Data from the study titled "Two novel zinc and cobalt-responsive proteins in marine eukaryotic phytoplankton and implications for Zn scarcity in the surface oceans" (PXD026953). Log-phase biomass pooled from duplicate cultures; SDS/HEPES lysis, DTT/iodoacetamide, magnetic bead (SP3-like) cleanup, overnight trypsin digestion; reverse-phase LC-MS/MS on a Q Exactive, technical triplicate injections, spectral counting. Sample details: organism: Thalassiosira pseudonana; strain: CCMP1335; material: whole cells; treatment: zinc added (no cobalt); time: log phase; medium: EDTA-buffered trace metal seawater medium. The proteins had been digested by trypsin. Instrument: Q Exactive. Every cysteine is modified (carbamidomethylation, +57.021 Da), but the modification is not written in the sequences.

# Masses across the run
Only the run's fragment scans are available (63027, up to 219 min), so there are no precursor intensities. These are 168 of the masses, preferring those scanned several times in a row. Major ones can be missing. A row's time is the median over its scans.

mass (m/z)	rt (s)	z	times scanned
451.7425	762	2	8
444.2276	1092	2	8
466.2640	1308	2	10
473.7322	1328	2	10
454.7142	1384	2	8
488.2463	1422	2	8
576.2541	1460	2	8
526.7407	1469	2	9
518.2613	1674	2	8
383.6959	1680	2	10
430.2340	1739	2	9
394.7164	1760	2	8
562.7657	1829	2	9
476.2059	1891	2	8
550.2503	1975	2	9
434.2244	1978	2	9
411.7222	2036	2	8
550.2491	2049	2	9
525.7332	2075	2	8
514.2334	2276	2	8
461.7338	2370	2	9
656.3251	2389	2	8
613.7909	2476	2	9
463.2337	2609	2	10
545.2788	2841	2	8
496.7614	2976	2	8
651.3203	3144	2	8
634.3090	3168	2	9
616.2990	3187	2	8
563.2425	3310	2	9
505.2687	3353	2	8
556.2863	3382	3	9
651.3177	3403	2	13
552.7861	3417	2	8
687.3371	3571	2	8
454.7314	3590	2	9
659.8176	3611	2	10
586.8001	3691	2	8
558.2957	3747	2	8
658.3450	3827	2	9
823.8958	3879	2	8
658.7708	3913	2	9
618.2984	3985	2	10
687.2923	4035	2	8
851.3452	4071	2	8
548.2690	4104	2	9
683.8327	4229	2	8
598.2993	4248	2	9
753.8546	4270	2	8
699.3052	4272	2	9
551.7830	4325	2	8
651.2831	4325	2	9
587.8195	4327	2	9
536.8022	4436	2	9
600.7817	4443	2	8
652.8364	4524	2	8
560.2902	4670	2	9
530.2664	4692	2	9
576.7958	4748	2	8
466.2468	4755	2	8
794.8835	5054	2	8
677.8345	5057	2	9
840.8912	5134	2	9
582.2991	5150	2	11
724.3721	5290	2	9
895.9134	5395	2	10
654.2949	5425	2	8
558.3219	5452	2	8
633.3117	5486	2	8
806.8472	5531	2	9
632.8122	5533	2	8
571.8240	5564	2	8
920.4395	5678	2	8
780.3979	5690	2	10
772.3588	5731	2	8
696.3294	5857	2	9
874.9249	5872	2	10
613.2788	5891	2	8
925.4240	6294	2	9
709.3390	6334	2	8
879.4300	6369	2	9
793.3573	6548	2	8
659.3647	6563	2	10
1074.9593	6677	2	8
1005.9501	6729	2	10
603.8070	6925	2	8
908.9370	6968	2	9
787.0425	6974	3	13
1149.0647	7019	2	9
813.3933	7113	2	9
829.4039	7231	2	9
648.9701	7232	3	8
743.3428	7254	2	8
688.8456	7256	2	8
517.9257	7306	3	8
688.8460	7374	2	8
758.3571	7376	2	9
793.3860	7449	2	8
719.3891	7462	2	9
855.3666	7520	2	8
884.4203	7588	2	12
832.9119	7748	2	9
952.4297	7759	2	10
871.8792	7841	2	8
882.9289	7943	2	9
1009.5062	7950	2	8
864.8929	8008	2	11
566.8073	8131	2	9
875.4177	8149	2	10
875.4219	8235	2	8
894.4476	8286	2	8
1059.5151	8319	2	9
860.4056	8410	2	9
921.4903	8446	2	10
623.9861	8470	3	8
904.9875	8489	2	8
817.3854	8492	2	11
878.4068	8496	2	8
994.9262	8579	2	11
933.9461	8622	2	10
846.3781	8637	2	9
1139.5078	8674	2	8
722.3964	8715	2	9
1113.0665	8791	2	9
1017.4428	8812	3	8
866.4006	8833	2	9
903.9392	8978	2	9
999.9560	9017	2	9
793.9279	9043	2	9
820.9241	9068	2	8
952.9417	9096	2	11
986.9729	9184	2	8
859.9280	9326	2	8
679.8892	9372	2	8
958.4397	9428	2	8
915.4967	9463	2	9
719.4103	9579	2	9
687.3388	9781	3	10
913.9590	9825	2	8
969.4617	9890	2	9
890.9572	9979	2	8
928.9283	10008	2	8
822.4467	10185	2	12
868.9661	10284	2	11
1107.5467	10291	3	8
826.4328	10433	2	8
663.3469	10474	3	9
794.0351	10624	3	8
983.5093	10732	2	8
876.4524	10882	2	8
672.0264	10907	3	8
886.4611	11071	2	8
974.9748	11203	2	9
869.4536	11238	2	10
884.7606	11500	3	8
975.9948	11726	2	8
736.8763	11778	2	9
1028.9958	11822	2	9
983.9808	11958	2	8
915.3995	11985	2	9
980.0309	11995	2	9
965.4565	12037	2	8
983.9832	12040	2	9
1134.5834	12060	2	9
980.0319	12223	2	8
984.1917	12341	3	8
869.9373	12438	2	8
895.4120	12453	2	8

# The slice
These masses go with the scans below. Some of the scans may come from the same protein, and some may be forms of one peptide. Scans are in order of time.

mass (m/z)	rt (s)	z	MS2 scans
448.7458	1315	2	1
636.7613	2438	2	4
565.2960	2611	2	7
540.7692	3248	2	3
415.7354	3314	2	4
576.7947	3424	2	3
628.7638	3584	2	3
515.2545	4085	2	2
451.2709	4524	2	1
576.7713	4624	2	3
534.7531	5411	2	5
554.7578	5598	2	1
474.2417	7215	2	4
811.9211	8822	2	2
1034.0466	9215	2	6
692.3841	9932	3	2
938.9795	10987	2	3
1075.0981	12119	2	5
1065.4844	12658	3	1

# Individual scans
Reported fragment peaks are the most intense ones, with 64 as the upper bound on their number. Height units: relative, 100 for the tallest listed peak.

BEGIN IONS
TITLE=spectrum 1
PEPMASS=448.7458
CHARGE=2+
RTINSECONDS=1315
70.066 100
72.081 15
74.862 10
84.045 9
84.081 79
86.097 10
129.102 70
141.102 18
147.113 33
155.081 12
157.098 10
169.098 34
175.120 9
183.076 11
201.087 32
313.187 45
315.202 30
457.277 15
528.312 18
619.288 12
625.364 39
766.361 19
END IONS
Sequence: EAAPAAAPAK (firm)
Protein: Nitrate reductase (THAPSDRAFT_25299, B8CEC4, Thalassiosira pseudonana)
Peak annotations: 70.066: immonium P, 84.045: immonium E-H2O, 84.081: immonium K-NH3, 129.102: y_1-H2O, 141.102: internal AP-CO, 147.113: y_1, 169.098: internal AP, 183.076: b_2-H2O, 201.087: b_2, 313.187: y_7++, 315.202: y_3, 457.277: y_5, 528.312: y_6, 625.364: y_7

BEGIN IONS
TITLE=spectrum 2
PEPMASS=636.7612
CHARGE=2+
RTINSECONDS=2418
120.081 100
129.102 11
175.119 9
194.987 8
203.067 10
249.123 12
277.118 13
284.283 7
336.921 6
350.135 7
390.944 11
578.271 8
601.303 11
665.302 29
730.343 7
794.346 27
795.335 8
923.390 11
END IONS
Sequence: SDFEESGAM(+15.99)QR (firm)
Protein: Vacuolar proton pump subunit B (VAT1, B8C0L1, Thalassiosira pseudonana)
Peak annotations: 120.081: immonium F, 175.119: y_1, 203.067: b_2, 249.123: internal FE-CO, 277.118: internal FE, 350.135: b_3, 578.271: y_5, 601.303: y_6-CH4SO, 665.302: y_6, 730.343: y_7-CH4SO, 794.346: y_7, 923.390: y_8

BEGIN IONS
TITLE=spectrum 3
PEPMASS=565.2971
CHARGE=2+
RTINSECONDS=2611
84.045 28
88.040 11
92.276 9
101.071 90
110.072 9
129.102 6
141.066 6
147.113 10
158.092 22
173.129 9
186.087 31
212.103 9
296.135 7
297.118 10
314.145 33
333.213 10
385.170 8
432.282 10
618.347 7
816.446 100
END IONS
Sequence: NAQPTGEVSVK (firm)
Protein: glutamate synthase (ferredoxin) (THAPSDRAFT_29861, B8CBI7, Thalassiosira pseudonana)
Peak annotations: 84.045: immonium E-H2O, 101.071: immonium Q, 129.102: y_1-H2O, 147.113: y_1, 158.092: a_2, 186.087: b_2, 296.135: b_3-H2O, 297.118: b_3-NH3, 314.145: b_3, 333.213: y_3, 385.170: internal PTGE, 432.282: y_4, 618.347: y_6, 816.446: y_8

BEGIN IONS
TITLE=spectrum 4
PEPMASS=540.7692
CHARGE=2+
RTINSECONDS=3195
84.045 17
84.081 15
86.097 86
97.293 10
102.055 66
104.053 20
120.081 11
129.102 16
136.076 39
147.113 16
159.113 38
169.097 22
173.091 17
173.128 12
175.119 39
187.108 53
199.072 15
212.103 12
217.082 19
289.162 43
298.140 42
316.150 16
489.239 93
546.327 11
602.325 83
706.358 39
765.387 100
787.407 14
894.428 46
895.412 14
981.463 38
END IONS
Sequence: VSEYIAENR (firm)
Protein: glutamate synthase (ferredoxin) (THAPSDRAFT_29861, B8CBI7, Thalassiosira pseudonana)
Peak annotations: 84.045: immonium E-H2O, 86.097: immonium L/I, 102.055: immonium E, 136.076: immonium Y, 159.113: a_2, 169.097: b_2-H2O, 175.119: y_1, 187.108: b_2, 199.072: internal SE-H2O, 217.082: internal SE, 289.162: y_2, 298.140: b_3-H2O, 316.150: b_3, 489.239: y_4, 602.325: y_5, 765.387: y_6, 894.428: y_7, 981.463: y_8

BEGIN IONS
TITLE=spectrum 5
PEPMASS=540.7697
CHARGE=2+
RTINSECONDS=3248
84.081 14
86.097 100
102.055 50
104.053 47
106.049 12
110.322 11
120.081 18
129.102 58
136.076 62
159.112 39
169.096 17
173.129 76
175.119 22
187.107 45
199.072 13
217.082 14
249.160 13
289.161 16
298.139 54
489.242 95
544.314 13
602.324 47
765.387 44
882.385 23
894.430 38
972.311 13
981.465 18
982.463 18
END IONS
The same precursor as scan 4. The peaks in common include scan 4's b_2, y_1, y_2, y_4, y_5, y_6, y_7 and y_8.
Sequence: VSEYIAENR (firm)
Protein: glutamate synthase (ferredoxin) (THAPSDRAFT_29861, B8CBI7, Thalassiosira pseudonana)
Peak annotations: 86.097: immonium L/I, 102.055: immonium E, 136.076: immonium Y, 159.112: a_2, 169.096: b_2-H2O, 175.119: y_1, 187.107: b_2, 199.072: internal SE-H2O, 217.082: internal SE, 289.161: y_2, 298.139: b_3-H2O, 489.242: y_4, 602.324: y_5, 765.387: y_6, 894.430: y_7, 981.465: y_8, 982.463: y_8 13C

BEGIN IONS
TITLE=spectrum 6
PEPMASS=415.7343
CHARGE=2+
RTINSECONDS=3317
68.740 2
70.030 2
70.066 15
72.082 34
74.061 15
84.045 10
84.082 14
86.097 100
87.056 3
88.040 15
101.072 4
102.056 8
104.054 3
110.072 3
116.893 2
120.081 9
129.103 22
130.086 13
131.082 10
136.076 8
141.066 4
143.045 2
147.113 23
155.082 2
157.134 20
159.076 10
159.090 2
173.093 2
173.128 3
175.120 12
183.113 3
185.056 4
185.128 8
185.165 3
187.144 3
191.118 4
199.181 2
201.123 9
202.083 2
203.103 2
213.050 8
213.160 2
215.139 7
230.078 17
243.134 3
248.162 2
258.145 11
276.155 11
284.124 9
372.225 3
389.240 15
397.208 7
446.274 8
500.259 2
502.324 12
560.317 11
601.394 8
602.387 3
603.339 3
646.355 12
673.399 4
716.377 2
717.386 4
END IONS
Sequence: DNVLIEK (good)
Protein: glutamate synthase (ferredoxin) (THAPSDRAFT_29861, B8CBI7, Thalassiosira pseudonana)
Peak annotations: 72.082: immonium V, 84.045: immonium E-H2O, 84.082: immonium K-NH3, 86.097: immonium L/I, 87.056: immonium N, 88.040: a_1, 102.056: immonium E, 129.103: y_1-H2O, 130.086: y_1-NH3, 147.113: y_1, 185.165: internal VL-CO, 202.083: a_2, 213.050: b_2-NH3, 213.160: internal VL, 215.139: internal IE-CO, 230.078: b_2, 243.134: internal IE, 258.145: y_2-H2O, 276.155: y_2, 389.240: y_3, 502.324: y_4, 601.394: y_5

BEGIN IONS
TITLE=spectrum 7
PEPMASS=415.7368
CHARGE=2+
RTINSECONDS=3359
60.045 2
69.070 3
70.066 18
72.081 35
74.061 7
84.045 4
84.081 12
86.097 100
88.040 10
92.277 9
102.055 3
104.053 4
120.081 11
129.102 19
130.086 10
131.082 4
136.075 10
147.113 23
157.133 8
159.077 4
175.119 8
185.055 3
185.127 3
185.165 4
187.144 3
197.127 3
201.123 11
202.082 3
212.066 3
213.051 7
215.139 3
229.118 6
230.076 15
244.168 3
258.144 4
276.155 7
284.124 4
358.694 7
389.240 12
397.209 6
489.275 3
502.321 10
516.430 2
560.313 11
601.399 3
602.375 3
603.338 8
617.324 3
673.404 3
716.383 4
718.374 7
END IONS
The same precursor as scan 6. The peaks in common include that scan's b_2, y_1, y_2, y_3, y_4 and y_5.
Sequence: DNVLIEK (good)
Protein: glutamate synthase (ferredoxin) (THAPSDRAFT_29861, B8CBI7, Thalassiosira pseudonana)
Peak annotations: 72.081: immonium V, 84.045: immonium E-H2O, 84.081: immonium K-NH3, 86.097: immonium L/I, 88.040: a_1, 102.055: immonium E, 129.102: y_1-H2O, 130.086: y_1-NH3, 147.113: y_1, 202.082: a_2, 212.066: b_2-H2O, 213.051: b_2-NH3, 230.076: b_2, 258.144: y_2-H2O, 276.155: y_2, 389.240: y_3, 502.321: y_4, 601.399: y_5

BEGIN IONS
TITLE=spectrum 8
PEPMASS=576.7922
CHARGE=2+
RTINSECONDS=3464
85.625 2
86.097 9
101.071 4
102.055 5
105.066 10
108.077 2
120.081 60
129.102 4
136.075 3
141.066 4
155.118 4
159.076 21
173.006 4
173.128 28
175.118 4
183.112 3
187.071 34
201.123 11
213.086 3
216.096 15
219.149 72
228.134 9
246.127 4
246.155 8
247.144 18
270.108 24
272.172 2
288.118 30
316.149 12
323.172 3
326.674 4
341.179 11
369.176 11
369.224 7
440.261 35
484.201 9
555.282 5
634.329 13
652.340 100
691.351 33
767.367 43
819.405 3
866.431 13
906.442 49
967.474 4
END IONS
Sequence: FVSQGPYQAR (firm)
Protein: Vacuolar proton pump subunit B (VAT1, B8C0L1, Thalassiosira pseudonana)
Peak annotations: 101.071: immonium Q, 120.081: immonium F, 136.075: immonium Y, 175.118: y_1, 219.149: a_2, 246.155: y_2, 247.144: b_2, 634.329: y_5, 691.351: y_6, 819.405: y_7, 906.442: y_8
Likely interfering peptide: GETVDPDAPRP [z=2] - 187.071: b_2, 272.172: y_2, 288.118: b_3, 369.224: y_3, 440.261: y_4, 555.282: y_5, 652.340: y_6, 767.367: y_7, 866.431: y_8, 967.474: y_9

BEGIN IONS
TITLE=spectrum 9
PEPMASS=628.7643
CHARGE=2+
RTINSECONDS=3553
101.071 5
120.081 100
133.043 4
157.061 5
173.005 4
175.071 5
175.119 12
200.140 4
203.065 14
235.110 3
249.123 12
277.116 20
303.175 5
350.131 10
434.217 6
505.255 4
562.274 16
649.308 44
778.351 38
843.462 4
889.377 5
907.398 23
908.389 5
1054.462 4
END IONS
Against scan 2, this peptide measures about 15.99 Da lighter. Recurring here: that scan's b_2, b_3 and y_1. Shifted by that mass: scan 2's y_5 to 562.274, y_6 to 649.308, y_7 to 778.351, y_8 to 907.398.
Sequence: SDFEESGAMQR (firm)
Protein: Vacuolar proton pump subunit B (VAT1, B8C0L1, Thalassiosira pseudonana)
Peak annotations: 101.071: immonium Q, 120.081: immonium F, 175.071: a_2, 175.119: y_1, 203.065: b_2, 249.123: internal FE-CO, 277.116: internal FE, 303.175: y_2, 350.131: b_3, 434.217: y_3, 505.255: y_4, 562.274: y_5, 649.308: y_6, 778.351: y_7, 889.377: y_8-H2O, 907.398: y_8, 1054.462: y_9

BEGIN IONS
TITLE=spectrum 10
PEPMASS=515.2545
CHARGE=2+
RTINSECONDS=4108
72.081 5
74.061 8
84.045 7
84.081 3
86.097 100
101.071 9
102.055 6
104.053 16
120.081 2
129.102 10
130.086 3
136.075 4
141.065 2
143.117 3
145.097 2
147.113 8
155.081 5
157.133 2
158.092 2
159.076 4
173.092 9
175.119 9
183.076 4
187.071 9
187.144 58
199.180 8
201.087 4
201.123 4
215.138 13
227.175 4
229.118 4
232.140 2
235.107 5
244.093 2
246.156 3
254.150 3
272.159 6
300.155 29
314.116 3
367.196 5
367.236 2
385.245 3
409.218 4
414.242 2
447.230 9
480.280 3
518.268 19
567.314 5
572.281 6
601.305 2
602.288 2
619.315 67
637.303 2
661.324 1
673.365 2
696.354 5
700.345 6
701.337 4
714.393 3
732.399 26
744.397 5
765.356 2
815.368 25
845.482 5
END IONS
Sequence: TLDQYYAR (firm)
Protein: Vacuolar proton pump subunit B (VAT1, B8C0L1, Thalassiosira pseudonana)
Peak annotations: 74.061: a_1, 84.045: immonium Q-NH3, 86.097: immonium L/I, 101.071: immonium Q, 136.075: immonium Y, 158.092: y_1-NH3, 175.119: y_1, 187.144: a_2, 201.123: internal LD-CO, 215.138: b_2, 229.118: internal LD, 235.107: internal YA, 244.093: internal DQ, 246.156: y_2, 409.218: y_3, 572.281: y_4, 700.345: y_5, 815.368: y_6

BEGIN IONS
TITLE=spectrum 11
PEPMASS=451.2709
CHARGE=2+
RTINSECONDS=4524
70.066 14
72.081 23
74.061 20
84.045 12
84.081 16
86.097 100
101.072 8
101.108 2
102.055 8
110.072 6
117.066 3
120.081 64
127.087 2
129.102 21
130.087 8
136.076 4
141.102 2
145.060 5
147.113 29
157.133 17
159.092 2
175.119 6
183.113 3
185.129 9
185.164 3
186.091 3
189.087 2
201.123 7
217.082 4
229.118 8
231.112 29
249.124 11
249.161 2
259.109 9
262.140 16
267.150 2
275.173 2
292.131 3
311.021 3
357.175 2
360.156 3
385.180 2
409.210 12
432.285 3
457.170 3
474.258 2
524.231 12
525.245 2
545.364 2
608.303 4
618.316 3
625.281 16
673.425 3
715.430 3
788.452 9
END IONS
Sequence: LDQLSVVK (fair)
Protein: Vacuolar proton pump subunit B (VAT1, B8C0L1, Thalassiosira pseudonana), if the peptide is right
Peak annotations: 72.081: immonium V, 84.045: immonium Q-NH3, 84.081: immonium K-NH3, 86.097: immonium L/I, 101.072: immonium Q, 101.108: immonium K, 129.102: y_1-H2O, 130.087: y_1-NH3, 147.113: y_1, 201.123: a_2, 229.118: b_2, 357.175: b_3, 432.285: y_4, 545.364: y_5, 673.425: y_6, 788.452: y_7

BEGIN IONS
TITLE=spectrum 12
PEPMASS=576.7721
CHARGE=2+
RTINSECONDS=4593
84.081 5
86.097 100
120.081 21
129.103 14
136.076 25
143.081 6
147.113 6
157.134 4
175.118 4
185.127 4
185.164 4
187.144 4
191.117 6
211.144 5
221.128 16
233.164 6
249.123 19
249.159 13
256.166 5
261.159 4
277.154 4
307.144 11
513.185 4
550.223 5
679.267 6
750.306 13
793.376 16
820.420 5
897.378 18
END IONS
Sequence: AAIFAEAGDCK (firm)
Protein: glutamate synthase (ferredoxin) (THAPSDRAFT_29861, B8CBI7, Thalassiosira pseudonana)
Peak annotations: 84.081: immonium K-NH3, 86.097: immonium L/I, 120.081: immonium F, 129.103: y_1-H2O, 143.081: b_2, 147.113: y_1, 157.134: internal AI-CO, 185.127: internal AI, 233.164: internal IF-CO, 256.166: b_3, 261.159: internal IF, 307.144: y_2, 550.223: y_5, 679.267: y_6, 750.306: y_7, 897.378: y_8

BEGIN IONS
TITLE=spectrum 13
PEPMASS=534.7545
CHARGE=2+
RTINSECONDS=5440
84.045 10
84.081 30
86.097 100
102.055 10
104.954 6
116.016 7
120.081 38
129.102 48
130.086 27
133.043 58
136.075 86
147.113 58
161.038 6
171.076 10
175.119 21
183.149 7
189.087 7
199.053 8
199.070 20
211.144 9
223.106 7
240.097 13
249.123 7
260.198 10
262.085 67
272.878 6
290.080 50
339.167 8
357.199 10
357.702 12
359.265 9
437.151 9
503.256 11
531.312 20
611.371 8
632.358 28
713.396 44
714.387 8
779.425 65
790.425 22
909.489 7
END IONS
Sequence: CEFTGDVLK (firm)
Protein: Vacuolar proton pump subunit B (VAT1, B8C0L1, Thalassiosira pseudonana)
Peak annotations: 84.045: immonium E-H2O, 84.081: immonium K-NH3, 86.097: immonium L/I, 102.055: immonium E, 120.081: immonium F, 129.102: y_1-H2O, 130.086: y_1-NH3, 133.043: a_1, 147.113: y_1, 249.123: internal FT, 260.198: y_2, 262.085: a_2, 290.080: b_2, 359.265: y_3, 437.151: b_3, 531.312: y_5, 632.358: y_6, 779.425: y_7

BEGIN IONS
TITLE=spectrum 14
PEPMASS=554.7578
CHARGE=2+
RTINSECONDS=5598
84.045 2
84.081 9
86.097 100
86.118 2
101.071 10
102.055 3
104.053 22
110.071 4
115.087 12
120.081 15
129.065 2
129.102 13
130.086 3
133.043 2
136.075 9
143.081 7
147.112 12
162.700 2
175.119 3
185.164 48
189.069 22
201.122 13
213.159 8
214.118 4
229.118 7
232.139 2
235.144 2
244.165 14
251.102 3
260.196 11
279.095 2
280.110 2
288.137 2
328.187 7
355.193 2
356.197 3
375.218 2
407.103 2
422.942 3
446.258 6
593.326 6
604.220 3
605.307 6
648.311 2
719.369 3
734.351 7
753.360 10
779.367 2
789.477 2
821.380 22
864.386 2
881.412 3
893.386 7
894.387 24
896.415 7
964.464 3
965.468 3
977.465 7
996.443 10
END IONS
Sequence: MGVSEEMLGR (firm)
Protein: Vacuolar proton pump subunit B (VAT1, B8C0L1, Thalassiosira pseudonana)
Peak annotations: 84.045: immonium E-H2O, 86.097: immonium L/I, 102.055: immonium E, 104.053: immonium M, 175.119: y_1, 189.069: b_2, 232.139: y_2, 288.137: b_3, 605.307: y_5, 734.351: y_6, 821.380: y_7, 977.465: y_9

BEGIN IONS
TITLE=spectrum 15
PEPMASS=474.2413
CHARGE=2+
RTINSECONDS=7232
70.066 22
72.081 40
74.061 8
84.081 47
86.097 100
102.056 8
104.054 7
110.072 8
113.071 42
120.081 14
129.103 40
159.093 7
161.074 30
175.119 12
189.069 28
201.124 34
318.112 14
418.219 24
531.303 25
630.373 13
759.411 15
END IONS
Sequence: GMEVIGWR (firm)
Protein: glutamate synthase (ferredoxin) (THAPSDRAFT_29861, B8CBI7, Thalassiosira pseudonana)
Peak annotations: 72.081: immonium V, 86.097: immonium L/I, 102.056: immonium E, 104.054: immonium M, 159.093: immonium W, 161.074: a_2, 175.119: y_1, 189.069: b_2, 318.112: b_3, 418.219: y_3, 531.303: y_4, 630.373: y_5, 759.411: y_6

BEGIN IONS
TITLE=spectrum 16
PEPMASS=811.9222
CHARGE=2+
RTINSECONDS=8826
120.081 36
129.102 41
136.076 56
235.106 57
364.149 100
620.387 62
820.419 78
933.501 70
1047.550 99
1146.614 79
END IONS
Sequence: YAEIVNLTLGDGTTR (good)
Protein: Vacuolar proton pump subunit B (VAT1, B8C0L1, Thalassiosira pseudonana)
Peak annotations: 136.076: immonium Y, 235.106: b_2, 364.149: b_3, 820.419: y_8, 933.501: y_9, 1047.550: y_10, 1146.614: y_11

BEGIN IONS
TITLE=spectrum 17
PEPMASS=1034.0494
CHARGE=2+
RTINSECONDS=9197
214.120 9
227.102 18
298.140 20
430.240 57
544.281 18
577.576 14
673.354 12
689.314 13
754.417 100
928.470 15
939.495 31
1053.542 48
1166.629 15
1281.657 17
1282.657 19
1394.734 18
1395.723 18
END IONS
Sequence: VLPEAYLDINGQPINPSAR (good)
Protein: Vacuolar proton pump subunit B (VAT1, B8C0L1, Thalassiosira pseudonana)
Peak annotations: 227.102: internal PE, 298.140: internal PEA, 430.240: y_4, 544.281: y_5, 673.354: b_6, 689.314: internal PEAYLD, 754.417: y_7, 939.495: y_9, 1053.542: y_10, 1166.629: y_11, 1281.657: y_12, 1282.657: y_12 13C, 1394.734: y_13

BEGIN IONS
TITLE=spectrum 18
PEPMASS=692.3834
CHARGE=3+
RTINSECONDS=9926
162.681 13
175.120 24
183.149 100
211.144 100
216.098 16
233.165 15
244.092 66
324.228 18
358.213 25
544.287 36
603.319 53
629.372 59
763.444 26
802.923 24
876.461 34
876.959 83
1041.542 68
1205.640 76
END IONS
Sequence: IPIFSAAGLPHNEVAAQIAR (good)
Protein: Vacuolar proton pump subunit B (VAT1, B8C0L1, Thalassiosira pseudonana)
Peak annotations: 175.120: y_1, 183.149: a_2, 211.144: b_2, 216.098: internal NE-CO, 244.092: internal NE, 324.228: b_3, 358.213: internal PIF, 603.319: y_11++, 629.372: b_6, 802.923: y_16++, 876.461: y_17++, 1205.640: y_11

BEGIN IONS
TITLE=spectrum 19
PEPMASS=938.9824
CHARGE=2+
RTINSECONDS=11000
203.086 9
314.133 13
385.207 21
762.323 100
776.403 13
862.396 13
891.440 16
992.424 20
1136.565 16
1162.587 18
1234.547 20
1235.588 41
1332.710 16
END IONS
Sequence: AMIQTGISAIDVMNSVAR (good)
Protein: Vacuolar proton pump subunit B (VAT1, B8C0L1, Thalassiosira pseudonana)
Peak annotations: 203.086: b_2, 776.403: y_7, 891.440: y_8, 1162.587: y_11, 1332.710: y_13

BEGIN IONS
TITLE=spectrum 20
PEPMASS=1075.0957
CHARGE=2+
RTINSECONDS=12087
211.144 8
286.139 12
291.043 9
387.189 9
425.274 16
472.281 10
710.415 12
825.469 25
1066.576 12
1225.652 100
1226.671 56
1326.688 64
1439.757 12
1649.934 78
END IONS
Sequence: GLDLTPLLTPASELNPTAGIR (good)
Protein: glutamate synthase (ferredoxin) (THAPSDRAFT_29861, B8CBI7, Thalassiosira pseudonana)
Peak annotations: 211.144: internal PL, 286.139: b_3, 425.274: internal LTPL, 710.415: b_7, 825.469: y_16++, 1066.576: parent-NH3++, 1225.652: y_12, 1326.688: y_13, 1439.757: y_14, 1649.934: y_16

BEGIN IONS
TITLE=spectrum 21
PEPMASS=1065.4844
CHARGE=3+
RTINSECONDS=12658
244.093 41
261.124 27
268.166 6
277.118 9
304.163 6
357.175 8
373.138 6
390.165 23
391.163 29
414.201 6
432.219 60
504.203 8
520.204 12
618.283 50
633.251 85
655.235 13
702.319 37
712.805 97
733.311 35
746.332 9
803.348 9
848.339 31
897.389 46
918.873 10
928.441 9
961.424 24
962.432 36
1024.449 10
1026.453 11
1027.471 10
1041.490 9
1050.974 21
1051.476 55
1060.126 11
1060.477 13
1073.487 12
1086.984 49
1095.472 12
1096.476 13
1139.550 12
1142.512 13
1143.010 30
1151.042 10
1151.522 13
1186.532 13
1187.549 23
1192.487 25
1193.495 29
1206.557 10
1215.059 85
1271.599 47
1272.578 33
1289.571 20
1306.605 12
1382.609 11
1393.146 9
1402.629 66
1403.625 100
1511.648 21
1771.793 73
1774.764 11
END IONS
Sequence: no confident match

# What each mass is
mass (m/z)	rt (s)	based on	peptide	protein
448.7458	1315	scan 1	EAAPAAAPAK	Nitrate reductase (B8CEC4)
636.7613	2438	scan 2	SDFEESGAM(+15.99)QR	VAT1
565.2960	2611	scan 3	NAQPTGEVSVK	glutamate synthase (ferredoxin) (B8CBI7)
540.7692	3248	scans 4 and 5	VSEYIAENR	glutamate synthase (ferredoxin) (B8CBI7)
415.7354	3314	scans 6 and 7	DNVLIEK	glutamate synthase (ferredoxin) (B8CBI7)
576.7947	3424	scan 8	FVSQGPYQAR	VAT1
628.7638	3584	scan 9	SDFEESGAMQR	VAT1
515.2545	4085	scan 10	TLDQYYAR	VAT1
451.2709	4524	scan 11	LDQLSVVK (uncertain)	VAT1, if the peptide is right
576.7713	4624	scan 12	AAIFAEAGDCK	glutamate synthase (ferredoxin) (B8CBI7)
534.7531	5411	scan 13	CEFTGDVLK	VAT1
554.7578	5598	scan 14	MGVSEEMLGR	VAT1
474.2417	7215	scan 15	GMEVIGWR	glutamate synthase (ferredoxin) (B8CBI7)
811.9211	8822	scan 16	YAEIVNLTLGDGTTR	VAT1
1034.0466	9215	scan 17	VLPEAYLDINGQPINPSAR	VAT1
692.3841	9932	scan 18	IPIFSAAGLPHNEVAAQIAR	VAT1
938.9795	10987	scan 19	AMIQTGISAIDVMNSVAR	VAT1
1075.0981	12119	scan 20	GLDLTPLLTPASELNPTAGIR	glutamate synthase (ferredoxin) (B8CBI7)
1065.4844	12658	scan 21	unassigned	-

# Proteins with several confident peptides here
- Scans 2, 8, 9, 10, 13, 14, 16, 17, 18 and 19: 9 peptides of Vacuolar proton pump subunit B (VAT1, B8C0L1, Thalassiosira pseudonana). These scans cover residues 54-68, 98-116, 131-149, 154-171, 175-194, 231-241, 447-456 and 484-491 of its 506 residues. Scan 11 may belong here too.
- Scans 3, 4, 5, 6, 7, 12, 15 and 20: 6 peptides of glutamate synthase (ferredoxin) (THAPSDRAFT_29861, B8CBI7, Thalassiosira pseudonana). These scans cover residues 113-120, 670-680, 985-993, 1025-1035, 1217-1237 and 1251-1257 of its 1520 residues.